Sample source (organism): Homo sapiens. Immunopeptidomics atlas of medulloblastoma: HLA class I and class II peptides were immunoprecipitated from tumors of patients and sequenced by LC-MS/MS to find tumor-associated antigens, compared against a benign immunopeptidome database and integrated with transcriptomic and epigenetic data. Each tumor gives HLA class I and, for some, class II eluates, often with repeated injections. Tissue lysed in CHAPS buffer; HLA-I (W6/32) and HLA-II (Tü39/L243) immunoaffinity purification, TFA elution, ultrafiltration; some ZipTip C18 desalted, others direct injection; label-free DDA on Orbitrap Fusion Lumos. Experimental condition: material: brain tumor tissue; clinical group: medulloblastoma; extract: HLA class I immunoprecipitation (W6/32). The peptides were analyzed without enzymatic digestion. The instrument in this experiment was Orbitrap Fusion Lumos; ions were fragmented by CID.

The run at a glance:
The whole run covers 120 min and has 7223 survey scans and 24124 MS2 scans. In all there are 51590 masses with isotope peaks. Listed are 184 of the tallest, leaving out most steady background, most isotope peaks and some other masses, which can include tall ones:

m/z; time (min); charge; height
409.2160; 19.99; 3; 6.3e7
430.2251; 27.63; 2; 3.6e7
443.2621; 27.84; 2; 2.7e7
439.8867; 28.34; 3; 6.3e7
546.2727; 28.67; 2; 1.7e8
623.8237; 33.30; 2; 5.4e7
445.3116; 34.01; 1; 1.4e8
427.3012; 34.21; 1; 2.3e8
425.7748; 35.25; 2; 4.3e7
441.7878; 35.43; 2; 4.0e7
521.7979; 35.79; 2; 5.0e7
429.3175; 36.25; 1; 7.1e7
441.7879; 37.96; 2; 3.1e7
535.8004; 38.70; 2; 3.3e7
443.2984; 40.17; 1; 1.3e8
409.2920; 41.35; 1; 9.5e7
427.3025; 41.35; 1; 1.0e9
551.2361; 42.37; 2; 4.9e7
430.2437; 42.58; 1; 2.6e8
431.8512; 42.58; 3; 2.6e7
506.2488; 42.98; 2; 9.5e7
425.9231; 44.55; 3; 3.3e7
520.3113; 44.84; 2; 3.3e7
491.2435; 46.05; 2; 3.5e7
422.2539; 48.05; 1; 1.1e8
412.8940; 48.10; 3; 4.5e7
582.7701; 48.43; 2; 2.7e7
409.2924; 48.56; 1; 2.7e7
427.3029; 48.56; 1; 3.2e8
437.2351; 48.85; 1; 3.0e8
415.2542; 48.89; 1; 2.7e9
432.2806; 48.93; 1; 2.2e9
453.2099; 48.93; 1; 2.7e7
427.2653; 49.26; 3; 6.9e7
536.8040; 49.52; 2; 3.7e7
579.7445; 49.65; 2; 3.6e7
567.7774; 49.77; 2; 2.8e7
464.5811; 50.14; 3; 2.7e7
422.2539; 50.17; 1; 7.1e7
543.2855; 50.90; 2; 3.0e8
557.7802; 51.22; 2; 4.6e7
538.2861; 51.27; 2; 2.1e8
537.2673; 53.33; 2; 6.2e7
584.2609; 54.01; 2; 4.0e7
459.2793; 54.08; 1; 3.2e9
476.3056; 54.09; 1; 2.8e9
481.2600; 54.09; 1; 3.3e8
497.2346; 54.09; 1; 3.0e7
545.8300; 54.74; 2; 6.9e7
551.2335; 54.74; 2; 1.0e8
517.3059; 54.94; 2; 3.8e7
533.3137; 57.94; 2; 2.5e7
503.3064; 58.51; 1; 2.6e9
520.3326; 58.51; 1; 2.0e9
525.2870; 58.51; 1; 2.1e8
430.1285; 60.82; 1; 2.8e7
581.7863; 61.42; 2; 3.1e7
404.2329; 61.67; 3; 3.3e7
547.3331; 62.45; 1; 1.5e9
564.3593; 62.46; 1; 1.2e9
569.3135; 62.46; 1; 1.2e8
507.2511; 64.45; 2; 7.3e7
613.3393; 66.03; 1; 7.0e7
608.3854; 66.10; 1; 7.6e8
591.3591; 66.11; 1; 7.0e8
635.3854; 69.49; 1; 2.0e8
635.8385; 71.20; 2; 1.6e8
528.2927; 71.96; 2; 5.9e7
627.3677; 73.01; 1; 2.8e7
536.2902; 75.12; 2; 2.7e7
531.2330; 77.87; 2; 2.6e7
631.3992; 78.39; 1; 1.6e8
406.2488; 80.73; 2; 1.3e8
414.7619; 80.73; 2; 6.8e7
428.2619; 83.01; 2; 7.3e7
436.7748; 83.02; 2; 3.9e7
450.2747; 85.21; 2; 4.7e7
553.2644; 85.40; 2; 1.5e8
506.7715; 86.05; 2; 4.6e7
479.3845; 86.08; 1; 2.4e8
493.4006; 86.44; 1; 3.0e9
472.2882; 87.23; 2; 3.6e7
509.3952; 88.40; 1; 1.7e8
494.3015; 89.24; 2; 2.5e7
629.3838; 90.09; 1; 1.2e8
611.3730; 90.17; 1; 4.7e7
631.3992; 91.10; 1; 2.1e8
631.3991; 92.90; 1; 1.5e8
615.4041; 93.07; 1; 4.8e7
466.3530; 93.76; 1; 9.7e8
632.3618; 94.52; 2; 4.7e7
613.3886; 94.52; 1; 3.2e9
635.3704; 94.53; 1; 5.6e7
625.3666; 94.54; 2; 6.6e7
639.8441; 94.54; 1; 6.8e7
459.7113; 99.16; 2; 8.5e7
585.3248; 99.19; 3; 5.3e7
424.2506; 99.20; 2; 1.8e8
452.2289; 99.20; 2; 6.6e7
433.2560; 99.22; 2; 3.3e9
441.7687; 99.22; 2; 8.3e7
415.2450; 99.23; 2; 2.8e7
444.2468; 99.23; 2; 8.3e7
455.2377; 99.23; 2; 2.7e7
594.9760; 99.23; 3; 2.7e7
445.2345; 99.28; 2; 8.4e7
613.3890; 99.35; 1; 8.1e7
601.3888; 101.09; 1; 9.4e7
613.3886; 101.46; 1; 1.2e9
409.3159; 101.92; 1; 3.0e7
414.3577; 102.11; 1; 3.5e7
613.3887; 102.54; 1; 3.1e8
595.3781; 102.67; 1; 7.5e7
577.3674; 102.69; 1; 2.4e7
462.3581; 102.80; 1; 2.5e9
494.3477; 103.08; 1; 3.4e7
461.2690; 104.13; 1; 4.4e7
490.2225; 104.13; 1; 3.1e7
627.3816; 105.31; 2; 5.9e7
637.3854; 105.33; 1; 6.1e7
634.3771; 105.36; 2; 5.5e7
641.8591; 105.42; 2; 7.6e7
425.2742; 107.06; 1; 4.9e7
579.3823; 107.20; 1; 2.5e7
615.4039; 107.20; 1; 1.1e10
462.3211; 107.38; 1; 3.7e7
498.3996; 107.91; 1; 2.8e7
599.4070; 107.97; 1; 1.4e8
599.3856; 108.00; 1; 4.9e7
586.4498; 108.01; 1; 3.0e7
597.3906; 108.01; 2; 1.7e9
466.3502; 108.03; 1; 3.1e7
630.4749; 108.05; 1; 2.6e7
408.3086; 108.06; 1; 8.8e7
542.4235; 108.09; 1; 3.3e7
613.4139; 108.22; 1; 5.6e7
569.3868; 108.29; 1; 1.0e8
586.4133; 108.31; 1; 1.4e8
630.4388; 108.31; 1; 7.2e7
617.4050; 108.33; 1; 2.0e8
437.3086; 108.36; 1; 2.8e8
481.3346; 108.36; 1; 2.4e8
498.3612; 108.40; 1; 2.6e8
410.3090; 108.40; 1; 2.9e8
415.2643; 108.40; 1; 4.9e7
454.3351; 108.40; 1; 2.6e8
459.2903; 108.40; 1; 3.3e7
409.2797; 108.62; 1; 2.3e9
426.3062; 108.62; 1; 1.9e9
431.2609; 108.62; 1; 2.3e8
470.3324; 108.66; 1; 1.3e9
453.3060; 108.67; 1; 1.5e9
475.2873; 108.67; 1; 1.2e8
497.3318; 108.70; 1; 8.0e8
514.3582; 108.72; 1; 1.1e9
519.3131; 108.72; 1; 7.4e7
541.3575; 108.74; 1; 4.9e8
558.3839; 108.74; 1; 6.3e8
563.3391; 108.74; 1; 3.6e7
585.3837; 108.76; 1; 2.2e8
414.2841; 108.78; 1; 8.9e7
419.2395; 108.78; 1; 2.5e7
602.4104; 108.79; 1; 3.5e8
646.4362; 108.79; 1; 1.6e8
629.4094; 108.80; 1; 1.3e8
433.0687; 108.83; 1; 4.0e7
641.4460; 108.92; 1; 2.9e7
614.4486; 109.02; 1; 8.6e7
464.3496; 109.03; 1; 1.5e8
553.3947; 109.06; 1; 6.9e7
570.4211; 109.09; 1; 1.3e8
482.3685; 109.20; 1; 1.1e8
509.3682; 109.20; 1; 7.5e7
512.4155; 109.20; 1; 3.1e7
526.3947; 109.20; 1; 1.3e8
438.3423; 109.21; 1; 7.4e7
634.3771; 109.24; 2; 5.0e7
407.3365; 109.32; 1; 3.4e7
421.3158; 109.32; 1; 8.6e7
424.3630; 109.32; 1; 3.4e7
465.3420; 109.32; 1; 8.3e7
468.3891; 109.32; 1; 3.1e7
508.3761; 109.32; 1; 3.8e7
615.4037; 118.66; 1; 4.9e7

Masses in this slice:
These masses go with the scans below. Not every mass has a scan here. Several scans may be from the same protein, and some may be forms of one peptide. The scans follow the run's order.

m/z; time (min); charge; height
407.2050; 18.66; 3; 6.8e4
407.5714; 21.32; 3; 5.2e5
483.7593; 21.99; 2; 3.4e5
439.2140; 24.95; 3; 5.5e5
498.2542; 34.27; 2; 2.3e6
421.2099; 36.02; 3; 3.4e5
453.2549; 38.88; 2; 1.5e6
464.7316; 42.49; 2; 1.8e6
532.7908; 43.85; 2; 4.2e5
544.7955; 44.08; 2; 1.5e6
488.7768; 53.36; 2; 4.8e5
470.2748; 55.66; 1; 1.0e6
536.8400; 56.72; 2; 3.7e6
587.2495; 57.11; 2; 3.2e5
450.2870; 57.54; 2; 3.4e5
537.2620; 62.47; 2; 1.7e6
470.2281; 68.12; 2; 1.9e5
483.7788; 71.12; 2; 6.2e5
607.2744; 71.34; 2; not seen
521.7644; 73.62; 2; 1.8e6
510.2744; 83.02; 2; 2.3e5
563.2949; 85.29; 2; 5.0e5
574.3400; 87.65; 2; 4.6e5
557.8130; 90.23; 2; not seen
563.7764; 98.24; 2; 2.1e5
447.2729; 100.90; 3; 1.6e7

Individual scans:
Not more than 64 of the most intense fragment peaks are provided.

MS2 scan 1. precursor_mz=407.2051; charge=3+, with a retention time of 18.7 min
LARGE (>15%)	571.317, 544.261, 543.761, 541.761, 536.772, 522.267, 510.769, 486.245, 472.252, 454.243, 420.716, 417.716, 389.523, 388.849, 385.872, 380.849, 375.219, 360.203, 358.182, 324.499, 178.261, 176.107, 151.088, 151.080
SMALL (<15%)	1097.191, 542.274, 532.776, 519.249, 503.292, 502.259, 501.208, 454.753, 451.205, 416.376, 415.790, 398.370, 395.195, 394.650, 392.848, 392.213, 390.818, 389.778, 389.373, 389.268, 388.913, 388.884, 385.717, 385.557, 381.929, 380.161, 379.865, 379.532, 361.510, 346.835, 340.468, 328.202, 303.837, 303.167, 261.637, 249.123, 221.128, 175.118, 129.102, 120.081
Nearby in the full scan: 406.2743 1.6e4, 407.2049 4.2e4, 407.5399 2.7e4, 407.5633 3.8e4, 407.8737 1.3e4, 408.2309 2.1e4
Sequence: FTHDQIM(ox)RR, 0.99
Protein: Akirin-2 (AKIRIN2, Q53H80) (or a close relative)
Fragment matches: imm(F) 120.081, y1 175.118, a2 221.128, b2 249.123, y7^3+ 324.499, y5-CH4SO^2+ 328.202, a3 358.182, y5^2+ 360.203, y6-CH4SO^2+ 385.717, precursor-CH4SO^3+ 385.872, y6^2+ 417.716, y7-CH4SO^2+ 454.243, y7^2+ 486.245, b4 501.208, y8^2+ 536.772

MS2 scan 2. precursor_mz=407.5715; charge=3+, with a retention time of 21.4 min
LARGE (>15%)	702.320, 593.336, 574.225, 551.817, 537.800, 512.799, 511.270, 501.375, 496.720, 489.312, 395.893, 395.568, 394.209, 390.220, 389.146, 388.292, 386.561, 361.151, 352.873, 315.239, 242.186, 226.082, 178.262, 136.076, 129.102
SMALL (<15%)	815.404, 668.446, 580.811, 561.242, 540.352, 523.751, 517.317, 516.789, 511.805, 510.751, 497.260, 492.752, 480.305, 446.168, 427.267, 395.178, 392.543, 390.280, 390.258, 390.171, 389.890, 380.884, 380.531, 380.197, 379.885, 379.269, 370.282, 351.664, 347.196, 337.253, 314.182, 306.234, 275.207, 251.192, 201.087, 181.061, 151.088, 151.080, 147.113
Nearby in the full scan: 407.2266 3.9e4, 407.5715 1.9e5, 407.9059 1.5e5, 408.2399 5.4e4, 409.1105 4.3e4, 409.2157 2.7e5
Sequence: ENYGQKIIKK, 0.99
Protein: Polycomb protein SUZ12 (SUZ12, Q15022)
Fragment matches: y1-H2O 129.102, imm(Y) 136.076, y1 147.113, b2-H2O 226.082, y4^2+ 251.192, y2 275.207, int(GQK) 314.182, y5^2+ 315.239, b6-H2O^2+ 351.664, y3-H2O 370.282, y6^2+ 379.269, y3 388.292, b3-H2O 389.146, int(GQKI) 427.267, b4-H2O 446.168, y8^2+ 489.312, y4 501.375, b9^2+ 537.800, b5-H2O 574.225, b6-H2O 702.320, b7-H2O 815.404

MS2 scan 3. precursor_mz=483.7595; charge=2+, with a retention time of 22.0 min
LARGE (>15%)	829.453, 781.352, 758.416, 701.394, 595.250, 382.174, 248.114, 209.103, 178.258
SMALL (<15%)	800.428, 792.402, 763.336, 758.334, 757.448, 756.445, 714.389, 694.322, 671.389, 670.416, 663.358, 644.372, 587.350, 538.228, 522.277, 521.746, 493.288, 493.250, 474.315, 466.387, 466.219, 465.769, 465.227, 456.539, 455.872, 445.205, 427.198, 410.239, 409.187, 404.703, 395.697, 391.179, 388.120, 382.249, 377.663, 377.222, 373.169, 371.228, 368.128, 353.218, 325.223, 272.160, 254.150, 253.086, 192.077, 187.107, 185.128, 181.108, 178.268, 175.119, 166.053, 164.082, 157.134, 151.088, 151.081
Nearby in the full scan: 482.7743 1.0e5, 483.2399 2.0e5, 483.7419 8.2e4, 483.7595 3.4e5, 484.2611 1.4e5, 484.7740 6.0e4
Sequence: HAGGGIGLER, 0.99
Protein: Aspartate--tRNA ligase, cytoplasmic (DARS1, P14868)
Fragment matches: y1 175.119, a2 181.108, b2 209.103, b3-H2O 248.114, b6 493.250, y5 587.350, y6 644.372, b8 663.358, y7 701.394, y8 758.416, b9 792.402, y9 829.453
Likely co-fragmented peptide: IASVGSREM(ox)/2 at m/z 483.24, with y1 166.053, b2 185.128, b3 272.160, b4 371.228, y4 538.228, y5 595.250, y6 694.322, y7 781.352, b8 800.428

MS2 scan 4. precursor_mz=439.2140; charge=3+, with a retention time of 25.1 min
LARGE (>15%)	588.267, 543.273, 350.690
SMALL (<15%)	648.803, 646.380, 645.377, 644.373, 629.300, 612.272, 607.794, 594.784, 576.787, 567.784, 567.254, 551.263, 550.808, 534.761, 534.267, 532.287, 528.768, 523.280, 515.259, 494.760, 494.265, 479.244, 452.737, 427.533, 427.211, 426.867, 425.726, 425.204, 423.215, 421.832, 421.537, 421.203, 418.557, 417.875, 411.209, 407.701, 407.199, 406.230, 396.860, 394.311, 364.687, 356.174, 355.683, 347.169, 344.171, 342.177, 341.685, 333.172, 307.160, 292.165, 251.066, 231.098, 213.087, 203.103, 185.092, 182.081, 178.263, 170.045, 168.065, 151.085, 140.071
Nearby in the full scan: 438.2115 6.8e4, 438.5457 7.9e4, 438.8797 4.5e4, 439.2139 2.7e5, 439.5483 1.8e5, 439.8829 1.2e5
Sequence: TEQRNVYKDY, 0.99
Protein: Dynamin-3 (DNM3, Q9UQ16) (or a close relative)
Fragment matches: y1 182.081, a2 203.103, b2-H2O 213.087, b2 231.098, int(YK) 292.165, y5^2+ 344.171, b6-H2O^2+ 355.683, b6-NH3^2+ 356.174, b6^2+ 364.687, y3 425.204, y7^2+ 479.244, b4 515.259, y8-H2O^2+ 534.267, y8-NH3^2+ 534.761, y8^2+ 543.273, b9^2+ 567.784, y4 588.267, y9^2+ 607.794, b5-NH3 612.272, b5 629.300

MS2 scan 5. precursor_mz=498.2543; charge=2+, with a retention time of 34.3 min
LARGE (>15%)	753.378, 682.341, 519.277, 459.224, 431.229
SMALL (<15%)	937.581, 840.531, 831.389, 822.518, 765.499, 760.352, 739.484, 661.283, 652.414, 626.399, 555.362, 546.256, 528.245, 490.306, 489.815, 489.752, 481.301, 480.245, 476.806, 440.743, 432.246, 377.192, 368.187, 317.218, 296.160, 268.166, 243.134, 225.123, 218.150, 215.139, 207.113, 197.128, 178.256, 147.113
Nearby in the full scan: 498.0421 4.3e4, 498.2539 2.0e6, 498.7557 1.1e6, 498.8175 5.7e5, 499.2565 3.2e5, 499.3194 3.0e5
Sequence: EIAYSDVAK, 0.99
Protein: Chloride intracellular channel protein 4 (CLIC4, Q9Y696)
Fragment matches: y1 147.113, a2 215.139, y2 218.150, b2-H2O 225.123, b2 243.134, b3-H2O 296.160, y3 317.218, y7-H2O^2+ 368.187, y7^2+ 377.192, y4 432.246, b4-H2O 459.224, y5 519.277, b5-H2O 546.256, b6-H2O 661.283, y6 682.341, y7 753.378, b7-H2O 760.352, b8-H2O 831.389

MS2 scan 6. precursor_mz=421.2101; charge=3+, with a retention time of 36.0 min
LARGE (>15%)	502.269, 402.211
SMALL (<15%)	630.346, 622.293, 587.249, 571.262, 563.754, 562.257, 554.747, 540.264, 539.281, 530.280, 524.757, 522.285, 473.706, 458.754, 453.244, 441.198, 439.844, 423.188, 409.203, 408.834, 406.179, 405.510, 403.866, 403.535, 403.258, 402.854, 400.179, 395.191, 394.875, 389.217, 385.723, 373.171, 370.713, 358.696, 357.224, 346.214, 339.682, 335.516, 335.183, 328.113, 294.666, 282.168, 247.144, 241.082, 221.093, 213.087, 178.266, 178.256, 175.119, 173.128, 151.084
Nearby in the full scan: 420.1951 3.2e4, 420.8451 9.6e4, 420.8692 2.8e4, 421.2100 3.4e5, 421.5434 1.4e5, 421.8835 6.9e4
Sequence: EESISQLRHY, 0.98
Protein: MICOS complex subunit MIC26 (APOO, Q9BUR5)
Fragment matches: b2-H2O 241.082, y4^2+ 294.666, b3-H2O 328.113, y8^3+ 335.183, y8^3+ 13C 335.516, y5^2+ 358.696, y6^2+ 402.211, b4-H2O 441.198, y7^2+ 458.754, y8^2+ 502.269

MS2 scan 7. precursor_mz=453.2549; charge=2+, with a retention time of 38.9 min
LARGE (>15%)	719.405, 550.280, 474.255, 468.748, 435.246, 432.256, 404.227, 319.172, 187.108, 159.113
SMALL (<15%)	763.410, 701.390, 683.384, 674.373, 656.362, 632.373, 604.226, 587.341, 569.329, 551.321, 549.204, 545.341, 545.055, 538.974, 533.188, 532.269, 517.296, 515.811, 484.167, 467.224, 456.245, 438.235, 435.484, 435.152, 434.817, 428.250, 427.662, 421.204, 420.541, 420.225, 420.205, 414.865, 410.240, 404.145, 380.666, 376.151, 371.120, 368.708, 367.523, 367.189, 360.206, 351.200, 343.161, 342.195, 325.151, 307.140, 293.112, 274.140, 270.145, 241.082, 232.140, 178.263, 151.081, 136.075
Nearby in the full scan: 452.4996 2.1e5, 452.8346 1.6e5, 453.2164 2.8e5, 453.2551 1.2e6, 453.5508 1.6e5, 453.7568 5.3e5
Sequence: SVSSLISGR, 0.99
Protein: Leucine zipper putative tumor suppressor 2 (LZTS2, Q9BRK4)
Fragment matches: a2 159.113, b2 187.108, y2 232.140, b3 274.140, y3 319.172, b4-H2O 343.161, y7-H2O^2+ 351.200, y7^2+ 360.206, y4 432.256, b5-H2O 456.245, b5 474.255, y5 545.341, b6-H2O 569.329, b6 587.341, y6 632.373, b7-H2O 656.362, b7 674.373, y7-H2O 701.390, y7 719.405

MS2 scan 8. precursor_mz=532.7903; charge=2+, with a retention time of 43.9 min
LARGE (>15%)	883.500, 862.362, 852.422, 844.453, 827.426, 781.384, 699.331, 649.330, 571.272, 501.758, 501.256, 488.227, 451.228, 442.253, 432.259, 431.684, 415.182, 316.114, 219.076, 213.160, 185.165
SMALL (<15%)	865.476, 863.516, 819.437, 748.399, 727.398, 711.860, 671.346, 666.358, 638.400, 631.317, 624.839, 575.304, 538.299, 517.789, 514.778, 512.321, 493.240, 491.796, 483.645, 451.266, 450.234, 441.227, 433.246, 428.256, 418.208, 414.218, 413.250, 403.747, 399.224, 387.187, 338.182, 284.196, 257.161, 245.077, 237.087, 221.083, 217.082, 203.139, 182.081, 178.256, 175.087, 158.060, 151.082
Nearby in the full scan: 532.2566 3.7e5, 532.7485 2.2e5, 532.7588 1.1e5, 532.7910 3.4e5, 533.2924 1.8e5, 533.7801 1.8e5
Sequence: VLADQSLRY, 0.99
Protein: Myosin phosphatase Rho-interacting protein (MPRIP, Q6WCQ1)
Fragment matches: y1 182.081, a2 185.165, b2 213.160, b3 284.196, y2 338.182, b4 399.224, b8-H2O^2+ 433.246, b8^2+ 442.253, y3 451.266, y4 538.299, y5-NH3 649.330, y5 666.358, b7 727.398, y6 781.384, y7 852.422, b8 883.500

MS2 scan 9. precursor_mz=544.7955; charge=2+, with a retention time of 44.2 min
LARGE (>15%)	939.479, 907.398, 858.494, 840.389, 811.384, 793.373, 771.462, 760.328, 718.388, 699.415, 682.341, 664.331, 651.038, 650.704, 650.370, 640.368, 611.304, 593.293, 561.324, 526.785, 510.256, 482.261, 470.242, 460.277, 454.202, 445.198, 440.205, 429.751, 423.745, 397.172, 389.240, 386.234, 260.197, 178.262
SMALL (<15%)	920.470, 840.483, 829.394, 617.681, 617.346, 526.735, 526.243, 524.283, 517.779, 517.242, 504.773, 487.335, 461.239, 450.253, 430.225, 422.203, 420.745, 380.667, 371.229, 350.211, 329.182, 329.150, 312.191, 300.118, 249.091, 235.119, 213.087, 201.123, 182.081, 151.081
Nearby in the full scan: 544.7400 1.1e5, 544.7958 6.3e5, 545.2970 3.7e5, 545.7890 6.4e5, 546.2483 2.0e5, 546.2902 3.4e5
Sequence: ETSPLTAEKL, 0.99
Protein: G1/S-specific cyclin-D2 (CCND2, P30279)
Fragment matches: b2-H2O 213.087, y2 260.197, b3-H2O 300.118, int(PLT) 312.191, int(AEK) 329.182, y3-H2O 371.229, y7^2+ 386.234, y3 389.240, b4-H2O 397.172, y8-H2O^2+ 420.745, y8^2+ 429.751, y4 460.277, b9-H2O^2+ 470.242, b5-H2O 510.256, y5 561.324, b6-H2O 611.304, int(PLTAEK) 640.368, b7-H2O 682.341, y7 771.462, b8-H2O 811.384, b8 829.394, y8-H2O 840.483, y8 858.494, b9-H2O 939.479

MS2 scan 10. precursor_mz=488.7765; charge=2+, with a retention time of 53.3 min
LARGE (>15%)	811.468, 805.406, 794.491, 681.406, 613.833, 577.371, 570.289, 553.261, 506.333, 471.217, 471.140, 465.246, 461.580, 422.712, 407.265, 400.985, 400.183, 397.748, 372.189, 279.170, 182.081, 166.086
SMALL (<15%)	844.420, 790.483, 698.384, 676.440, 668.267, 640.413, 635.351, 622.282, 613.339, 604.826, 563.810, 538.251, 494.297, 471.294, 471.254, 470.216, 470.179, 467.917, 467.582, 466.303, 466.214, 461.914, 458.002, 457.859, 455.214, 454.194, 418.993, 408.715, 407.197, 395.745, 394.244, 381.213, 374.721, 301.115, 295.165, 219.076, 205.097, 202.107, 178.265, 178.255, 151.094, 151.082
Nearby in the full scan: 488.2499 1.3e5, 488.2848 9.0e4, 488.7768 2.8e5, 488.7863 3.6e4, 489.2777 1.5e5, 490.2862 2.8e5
Sequence: GENVAVKIF, 0.99
Protein: Activin receptor type-1 (ACVR1, Q04771)
Fragment matches: y1 166.086, y2 279.170, b3 301.115, a4 372.189, y7^2+ 395.745, b4 400.183, y3 407.265, b5-NH3 454.194, b5 471.217, y4 506.333, b6-NH3 553.261, b6 570.289, y5 577.371, y6 676.440, b7 698.384, y7 790.483, b8 811.468

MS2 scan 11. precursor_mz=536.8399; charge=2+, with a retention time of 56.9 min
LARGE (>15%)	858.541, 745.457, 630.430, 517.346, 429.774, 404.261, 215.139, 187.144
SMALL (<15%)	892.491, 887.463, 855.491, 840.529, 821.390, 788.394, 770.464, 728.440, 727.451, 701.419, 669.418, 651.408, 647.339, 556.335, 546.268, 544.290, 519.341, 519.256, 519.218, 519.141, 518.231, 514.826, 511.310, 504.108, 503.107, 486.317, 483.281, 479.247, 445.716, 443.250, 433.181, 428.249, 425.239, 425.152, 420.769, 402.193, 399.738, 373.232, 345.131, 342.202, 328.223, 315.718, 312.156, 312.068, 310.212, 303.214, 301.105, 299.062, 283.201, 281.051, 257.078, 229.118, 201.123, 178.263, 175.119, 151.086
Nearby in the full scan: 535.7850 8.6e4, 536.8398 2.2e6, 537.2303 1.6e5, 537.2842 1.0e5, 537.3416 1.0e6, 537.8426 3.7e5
Sequence: TIIDILTKR, 0.99
Protein: Annexin A1 (ANXA1, P04083)
Fragment matches: y1 175.119, a2 187.144, int(ID-CO) 201.123, b2 215.139, int(ID) 229.118, y2 303.214, b3-H2O 310.212, y5^2+ 315.718, b3 328.223, int(IID) 342.202, y6^2+ 373.232, y3 404.261, y7-H2O^2+ 420.769, b4-H2O 425.239, y7^2+ 429.774, b4 443.250, y8^2+ 486.317, y4 517.346, b5 556.335, y5 630.430, b6-H2O 651.408, b6 669.418, y6-H2O 727.451, y6 745.457, b7 770.464, y7-H2O 840.529, y7 858.541

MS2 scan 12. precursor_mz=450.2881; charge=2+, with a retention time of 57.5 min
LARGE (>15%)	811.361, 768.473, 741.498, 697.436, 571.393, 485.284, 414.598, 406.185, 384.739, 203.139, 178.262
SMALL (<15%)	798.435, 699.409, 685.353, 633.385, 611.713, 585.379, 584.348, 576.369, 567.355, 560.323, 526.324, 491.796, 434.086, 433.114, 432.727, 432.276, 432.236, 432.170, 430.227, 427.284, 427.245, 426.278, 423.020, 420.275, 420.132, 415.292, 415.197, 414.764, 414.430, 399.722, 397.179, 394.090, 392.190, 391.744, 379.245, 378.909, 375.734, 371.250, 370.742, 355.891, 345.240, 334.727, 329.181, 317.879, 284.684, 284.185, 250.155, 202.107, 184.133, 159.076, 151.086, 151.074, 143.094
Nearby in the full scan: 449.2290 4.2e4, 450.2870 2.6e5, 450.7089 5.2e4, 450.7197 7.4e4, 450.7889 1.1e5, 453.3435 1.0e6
Sequence: SAGLRVLAL, 0.99
Protein: Calcium-transporting ATPase type 2C member 1 (ATP2C1, P98194)
Fragment matches: b2 159.076, y2 203.139, b4 329.181, y7^2+ 371.250, b8-H2O^2+ 375.734, b8^2+ 384.739, y4 415.292, b5 485.284, y5 571.393, b6 584.348, b7 697.436, y7 741.498, b8 768.473

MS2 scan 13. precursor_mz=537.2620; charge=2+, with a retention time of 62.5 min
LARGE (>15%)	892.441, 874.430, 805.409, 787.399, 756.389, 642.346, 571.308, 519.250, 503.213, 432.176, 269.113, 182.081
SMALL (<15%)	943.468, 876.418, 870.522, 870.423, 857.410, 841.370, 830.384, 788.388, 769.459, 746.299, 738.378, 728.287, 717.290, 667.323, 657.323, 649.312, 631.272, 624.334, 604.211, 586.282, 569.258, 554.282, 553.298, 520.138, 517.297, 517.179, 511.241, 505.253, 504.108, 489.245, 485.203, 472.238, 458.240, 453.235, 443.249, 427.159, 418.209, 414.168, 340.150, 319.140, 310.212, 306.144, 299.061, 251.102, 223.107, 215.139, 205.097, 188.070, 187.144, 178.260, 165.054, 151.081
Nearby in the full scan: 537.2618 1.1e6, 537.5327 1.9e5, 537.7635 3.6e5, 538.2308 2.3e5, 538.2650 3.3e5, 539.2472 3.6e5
Sequence: LTLDQAYSY, 0.99
Protein: Tryptophan--tRNA ligase, cytoplasmic (WARS1, P23381)
Fragment matches: y1 182.081, a2 187.144, b2 215.139, y2-H2O 251.102, y2 269.113, b3-H2O 310.212, y3-H2O 414.168, y3 432.176, b4 443.249, y4-H2O 485.203, y4 503.213, b5-H2O 553.298, b5-NH3 554.282, b5 571.308, b6-H2O 624.334, y5 631.272, b6 642.346, y6-H2O 728.287, y6 746.299, b7-H2O 787.399, b7-NH3 788.388, b7 805.409, y7-H2O 841.370, b8-H2O 874.430, b8 892.441

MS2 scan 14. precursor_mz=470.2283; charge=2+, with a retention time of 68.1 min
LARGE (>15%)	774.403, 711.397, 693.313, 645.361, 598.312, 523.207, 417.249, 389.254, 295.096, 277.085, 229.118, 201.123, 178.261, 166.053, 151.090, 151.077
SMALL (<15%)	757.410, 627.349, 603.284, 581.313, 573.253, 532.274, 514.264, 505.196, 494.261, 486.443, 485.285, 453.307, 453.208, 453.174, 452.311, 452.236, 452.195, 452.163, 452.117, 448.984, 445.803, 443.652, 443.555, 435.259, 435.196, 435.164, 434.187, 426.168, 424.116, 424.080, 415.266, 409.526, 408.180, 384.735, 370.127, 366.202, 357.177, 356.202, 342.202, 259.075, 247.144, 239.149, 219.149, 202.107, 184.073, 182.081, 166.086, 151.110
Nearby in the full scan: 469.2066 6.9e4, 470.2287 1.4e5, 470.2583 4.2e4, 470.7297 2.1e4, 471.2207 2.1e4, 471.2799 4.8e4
Sequence: FVGLDIEM(ox), 0.99
Protein: Aspartate--tRNA ligase, cytoplasmic (DARS1, P14868)
Fragment matches: y1 166.053, int(LD-CO) 201.123, a2 219.149, int(LD) 229.118, b2 247.144, y2-H2O 277.085, y2 295.096, int(LDI) 342.202, a4 389.254, y3 408.180, b4 417.249, y4-H2O 505.196, b5-H2O 514.264, y4 523.207, b5 532.274, b6-H2O 627.349, b6 645.361, y6 693.313, b7 774.403

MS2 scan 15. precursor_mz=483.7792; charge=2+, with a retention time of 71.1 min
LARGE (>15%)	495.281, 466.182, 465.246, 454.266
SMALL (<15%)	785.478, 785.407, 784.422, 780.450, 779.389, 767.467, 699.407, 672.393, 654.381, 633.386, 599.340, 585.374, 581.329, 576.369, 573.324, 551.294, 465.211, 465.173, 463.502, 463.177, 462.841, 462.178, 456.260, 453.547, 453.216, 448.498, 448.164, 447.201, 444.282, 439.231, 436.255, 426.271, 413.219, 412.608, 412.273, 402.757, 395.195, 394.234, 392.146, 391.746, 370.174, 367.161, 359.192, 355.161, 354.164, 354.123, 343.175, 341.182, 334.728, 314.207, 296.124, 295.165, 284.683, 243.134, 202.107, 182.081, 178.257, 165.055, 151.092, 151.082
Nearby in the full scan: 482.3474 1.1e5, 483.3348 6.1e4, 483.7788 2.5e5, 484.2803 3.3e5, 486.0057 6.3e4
Sequence: SVTAITVLY, 0.99
Protein: Heme A synthase COX15 (COX15, Q7KZN9)
Fragment matches: y1 182.081, y2 295.165, int(ITV) 314.207, b4-H2O 341.182, b4 359.192, y3 394.234, b5-H2O 454.266, y4 495.281, b6 573.324, b7-H2O 654.381, b7 672.393, b8-H2O 767.467, y7 780.450, b8 785.478

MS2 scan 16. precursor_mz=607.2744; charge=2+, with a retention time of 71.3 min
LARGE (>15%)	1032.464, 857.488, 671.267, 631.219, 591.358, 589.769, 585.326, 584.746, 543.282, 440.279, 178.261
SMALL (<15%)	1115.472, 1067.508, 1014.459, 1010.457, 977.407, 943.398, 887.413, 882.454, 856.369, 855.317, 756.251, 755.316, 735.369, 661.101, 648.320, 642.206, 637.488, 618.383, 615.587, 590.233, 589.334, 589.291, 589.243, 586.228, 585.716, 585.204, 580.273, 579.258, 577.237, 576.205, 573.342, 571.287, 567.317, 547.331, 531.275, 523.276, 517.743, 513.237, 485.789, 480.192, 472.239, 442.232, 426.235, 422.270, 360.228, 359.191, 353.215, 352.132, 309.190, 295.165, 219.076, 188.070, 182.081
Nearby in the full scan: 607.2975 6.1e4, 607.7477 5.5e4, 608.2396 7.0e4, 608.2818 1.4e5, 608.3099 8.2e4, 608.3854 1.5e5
Sequence: YYGTGETFLY, 0.90
Protein: Nuclear receptor coactivator 7 (NCOA7, Q8NI08)
Fragment matches: y1 182.081, y2 295.165, y3 442.232, y4 543.282, b6 671.267, y8 887.413, b9-H2O 1014.459, b9 1032.464

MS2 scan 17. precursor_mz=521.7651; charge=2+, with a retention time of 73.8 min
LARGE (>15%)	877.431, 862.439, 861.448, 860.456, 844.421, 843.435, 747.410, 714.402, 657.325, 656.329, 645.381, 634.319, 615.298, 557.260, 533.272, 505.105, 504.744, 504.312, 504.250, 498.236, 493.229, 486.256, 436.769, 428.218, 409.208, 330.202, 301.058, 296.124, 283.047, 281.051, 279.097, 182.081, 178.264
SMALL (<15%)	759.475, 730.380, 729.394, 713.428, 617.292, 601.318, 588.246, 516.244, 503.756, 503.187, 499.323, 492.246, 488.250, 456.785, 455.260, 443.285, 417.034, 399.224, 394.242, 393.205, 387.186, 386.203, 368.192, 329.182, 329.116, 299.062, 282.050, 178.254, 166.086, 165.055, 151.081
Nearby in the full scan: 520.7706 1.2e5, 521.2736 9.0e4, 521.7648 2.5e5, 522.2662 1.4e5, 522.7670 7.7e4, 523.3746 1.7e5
Sequence: GLTNFTLNY, 0.99
Protein: LIM domain-binding protein 2 (LDB2, O43679)
Fragment matches: y1 182.081, y2-NH3 279.097, y2 296.124, int(LTN) 329.182, b4-H2O 368.192, b4 386.203, y3 409.208, y4-H2O 492.246, y4-NH3 493.229, b5-NH3 516.244, b5 533.272, b6-NH3 617.292, b6 634.319, y5 657.325, b7-H2O 729.394, b7-NH3 730.380, b7 747.410, b8-H2O 843.435, b8-NH3 844.421, b8 861.448
Likely co-fragmented peptide: SEAVVEYVF/2 at m/z 521.76, with y1 166.086, b4 387.186, y3 428.218, b5 486.256, y4 557.260, b6 615.298, y5 656.329, b8 877.431

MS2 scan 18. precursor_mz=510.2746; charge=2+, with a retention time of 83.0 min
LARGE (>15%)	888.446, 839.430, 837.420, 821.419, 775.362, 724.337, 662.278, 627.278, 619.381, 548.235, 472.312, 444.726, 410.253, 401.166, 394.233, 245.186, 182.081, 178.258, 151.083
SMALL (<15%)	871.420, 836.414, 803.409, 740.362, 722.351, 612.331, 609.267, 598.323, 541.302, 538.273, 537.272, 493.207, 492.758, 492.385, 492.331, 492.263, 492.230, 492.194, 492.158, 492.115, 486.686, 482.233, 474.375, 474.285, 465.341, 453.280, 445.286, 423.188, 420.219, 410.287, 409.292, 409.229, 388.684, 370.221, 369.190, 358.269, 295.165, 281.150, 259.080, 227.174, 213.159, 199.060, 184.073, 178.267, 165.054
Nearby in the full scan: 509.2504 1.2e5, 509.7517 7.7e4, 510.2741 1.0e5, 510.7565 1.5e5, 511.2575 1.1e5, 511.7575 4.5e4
Sequence: AEAEFNILL, 0.75; DVDAFNLLL, 0.20
More than one peptide fits the precursor and some of the fragments.
Protein: Nicotinamide phosphoribosyltransferase (NAMPT, P43490), if the peptide is right
Fragment matches under the best match: y2-H2O 227.174, y2 245.186, y3 358.269, b4 401.166, y4 472.312, b5 548.235, y5 619.381, b6 662.278, b7 775.362, b8-NH3 871.420, b8 888.446
Likely co-fragmented peptide: STFSGFLVY/2 at m/z 510.76, with y1 182.081, y2 281.150, y3 394.233, b4 423.188, y4 541.302, y5 598.323, b6 627.278, b7 740.362, b8 839.430

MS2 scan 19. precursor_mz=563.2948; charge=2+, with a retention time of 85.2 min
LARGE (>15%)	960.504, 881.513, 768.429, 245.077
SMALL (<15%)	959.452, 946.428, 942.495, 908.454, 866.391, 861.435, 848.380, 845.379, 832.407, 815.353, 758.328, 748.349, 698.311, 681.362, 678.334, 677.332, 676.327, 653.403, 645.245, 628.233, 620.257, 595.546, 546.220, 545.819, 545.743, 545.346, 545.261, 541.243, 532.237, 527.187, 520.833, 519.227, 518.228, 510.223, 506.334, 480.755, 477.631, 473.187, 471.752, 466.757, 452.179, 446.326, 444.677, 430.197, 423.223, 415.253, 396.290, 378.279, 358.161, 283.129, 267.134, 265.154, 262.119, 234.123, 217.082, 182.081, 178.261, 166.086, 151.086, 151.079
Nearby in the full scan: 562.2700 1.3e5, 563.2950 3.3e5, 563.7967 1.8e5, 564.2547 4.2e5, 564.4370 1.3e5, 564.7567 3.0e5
Sequence: DELDFKLVF, 0.99
Protein: Nuclear factor of activated T-cells, cytoplasmic 3 (NFATC3, Q12968)
Fragment matches: y1 166.086, a2 217.082, b2 245.077, y2 265.154, b3 358.161, b8-H2O^2+ 471.752, b4 473.187, b8^2+ 480.755, y4 506.334, b5 620.257, y5 653.403, b6 748.349, y6 768.429, b7 861.435, y7 881.513, b8-H2O 942.495, b8 960.504

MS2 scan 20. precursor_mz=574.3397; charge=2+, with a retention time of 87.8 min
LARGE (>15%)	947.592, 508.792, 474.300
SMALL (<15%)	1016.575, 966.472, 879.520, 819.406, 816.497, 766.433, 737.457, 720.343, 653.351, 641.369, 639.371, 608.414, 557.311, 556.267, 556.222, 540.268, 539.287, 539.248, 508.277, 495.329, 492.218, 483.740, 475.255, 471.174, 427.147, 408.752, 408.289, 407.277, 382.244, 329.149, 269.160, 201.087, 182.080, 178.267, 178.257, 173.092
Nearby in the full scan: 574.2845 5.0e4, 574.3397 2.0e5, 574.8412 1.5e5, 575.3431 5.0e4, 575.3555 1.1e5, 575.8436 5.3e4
Sequence: AEPLEIILHL, 0.99
Protein: NHP2-like protein 1 (SNU13, P55769)
Fragment matches: a2 173.092, b2 201.087, y2 269.160, y3 382.244, y8^2+ 474.300, y4 495.329, b9^2+ 508.792, b5 540.268, y5 608.414, b6 653.351, y6 737.457, b7 766.433, b8 879.520, y8 947.592, b9 1016.575

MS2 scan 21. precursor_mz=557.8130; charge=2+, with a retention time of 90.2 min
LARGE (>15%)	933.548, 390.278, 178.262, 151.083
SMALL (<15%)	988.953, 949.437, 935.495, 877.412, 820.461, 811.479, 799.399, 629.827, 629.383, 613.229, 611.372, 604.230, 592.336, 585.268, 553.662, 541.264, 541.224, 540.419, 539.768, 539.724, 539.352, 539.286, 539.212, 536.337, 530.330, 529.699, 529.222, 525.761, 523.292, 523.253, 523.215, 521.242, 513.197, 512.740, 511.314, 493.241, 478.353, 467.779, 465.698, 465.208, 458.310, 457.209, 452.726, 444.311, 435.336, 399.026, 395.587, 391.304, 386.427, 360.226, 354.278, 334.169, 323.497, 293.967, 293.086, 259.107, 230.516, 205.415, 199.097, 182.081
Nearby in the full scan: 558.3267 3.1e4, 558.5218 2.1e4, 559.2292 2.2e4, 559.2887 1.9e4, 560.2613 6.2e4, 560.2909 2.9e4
Sequence: VFIYPSLIY, 0.90
Protein: Neutral amino acid transporter 9 (SLC38A9, Q8NBW4)
Fragment matches: y1 182.081, b3 360.226, b4 523.292, y5 592.336, b7 820.461, b8 933.548

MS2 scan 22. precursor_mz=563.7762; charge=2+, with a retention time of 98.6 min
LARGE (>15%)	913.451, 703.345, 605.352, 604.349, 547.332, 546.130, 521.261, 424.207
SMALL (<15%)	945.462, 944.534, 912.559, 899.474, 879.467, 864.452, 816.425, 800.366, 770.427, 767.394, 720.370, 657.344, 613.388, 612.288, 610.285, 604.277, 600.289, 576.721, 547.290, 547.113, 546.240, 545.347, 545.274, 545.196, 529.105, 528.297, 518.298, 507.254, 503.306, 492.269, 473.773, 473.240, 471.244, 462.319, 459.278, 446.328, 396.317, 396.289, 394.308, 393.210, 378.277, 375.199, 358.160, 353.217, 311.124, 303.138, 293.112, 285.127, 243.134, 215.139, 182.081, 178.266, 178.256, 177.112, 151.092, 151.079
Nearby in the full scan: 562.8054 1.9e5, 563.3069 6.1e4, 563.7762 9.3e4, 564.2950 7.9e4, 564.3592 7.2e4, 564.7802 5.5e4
Sequence: DFPPFVLEY, 0.99
Protein: Ganglioside-induced differentiation-associated protein 2 (GDAP2, Q9NXN4)
Fragment matches: y1 182.081, y2-H2O 293.112, y2 311.124, y3 424.207, b5 604.277, b6 703.345, y6 767.394, b7 816.425, y7 864.452, b8 945.462

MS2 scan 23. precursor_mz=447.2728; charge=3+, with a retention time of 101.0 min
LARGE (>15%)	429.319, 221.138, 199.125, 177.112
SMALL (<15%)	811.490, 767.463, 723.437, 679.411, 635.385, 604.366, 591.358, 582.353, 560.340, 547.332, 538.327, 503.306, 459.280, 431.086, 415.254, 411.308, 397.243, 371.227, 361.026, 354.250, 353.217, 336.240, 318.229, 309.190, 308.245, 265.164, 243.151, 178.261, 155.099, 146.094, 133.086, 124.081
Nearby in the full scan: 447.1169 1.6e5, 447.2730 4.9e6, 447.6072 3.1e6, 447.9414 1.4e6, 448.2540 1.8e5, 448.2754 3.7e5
Sequence: no confident match

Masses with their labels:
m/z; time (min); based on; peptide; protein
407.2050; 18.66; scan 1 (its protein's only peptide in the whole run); FTHDQIM(ox)RR; AKIRIN2 (or a close relative) (rests on one peptide)
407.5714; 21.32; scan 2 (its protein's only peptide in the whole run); ENYGQKIIKK; SUZ12 (rests on one peptide)
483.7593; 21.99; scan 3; HAGGGIGLER; DARS1
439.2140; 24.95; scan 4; TEQRNVYKDY; DNM3 (or a close relative)
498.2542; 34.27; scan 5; EIAYSDVAK; CLIC4
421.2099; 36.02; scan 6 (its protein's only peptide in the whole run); EESISQLRHY; APOO (rests on one peptide)
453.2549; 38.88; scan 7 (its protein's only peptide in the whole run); SVSSLISGR; LZTS2 (rests on one peptide)
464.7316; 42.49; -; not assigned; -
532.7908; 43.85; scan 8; VLADQSLRY; MPRIP
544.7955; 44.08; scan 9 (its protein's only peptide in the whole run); ETSPLTAEKL; CCND2 (rests on one peptide)
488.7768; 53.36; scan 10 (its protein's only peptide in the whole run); GENVAVKIF; ACVR1 (rests on one peptide)
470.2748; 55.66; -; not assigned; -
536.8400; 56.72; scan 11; TIIDILTKR; ANXA1
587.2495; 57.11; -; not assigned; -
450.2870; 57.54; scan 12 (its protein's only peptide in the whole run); SAGLRVLAL; ATP2C1 (rests on one peptide)
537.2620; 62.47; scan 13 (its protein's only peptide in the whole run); LTLDQAYSY; WARS1 (rests on one peptide)
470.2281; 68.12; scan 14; FVGLDIEM(ox); DARS1
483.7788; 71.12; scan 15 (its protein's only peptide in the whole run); SVTAITVLY; COX15 (rests on one peptide)
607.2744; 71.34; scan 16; YYGTGETFLY; NCOA7
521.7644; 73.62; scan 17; GLTNFTLNY; LDB2
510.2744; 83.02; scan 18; AEAEFNILL (uncertain); NAMPT, if the peptide is right
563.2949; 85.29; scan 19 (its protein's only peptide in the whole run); DELDFKLVF; NFATC3 (rests on one peptide)
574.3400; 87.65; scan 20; AEPLEIILHL; SNU13
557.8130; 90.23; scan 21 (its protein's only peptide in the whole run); VFIYPSLIY; SLC38A9 (rests on one peptide)
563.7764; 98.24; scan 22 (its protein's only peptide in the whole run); DFPPFVLEY; GDAP2 (rests on one peptide)
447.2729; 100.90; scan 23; likely an ethoxylated polymer, in a series 44.026 Da apart in neutral mass; -

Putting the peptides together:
- Scans 3 and 14: 2 peptides of Aspartate--tRNA ligase, cytoplasmic (DARS1, P14868). These scans cover residues 286-293 and 466-475 of its 501 residues.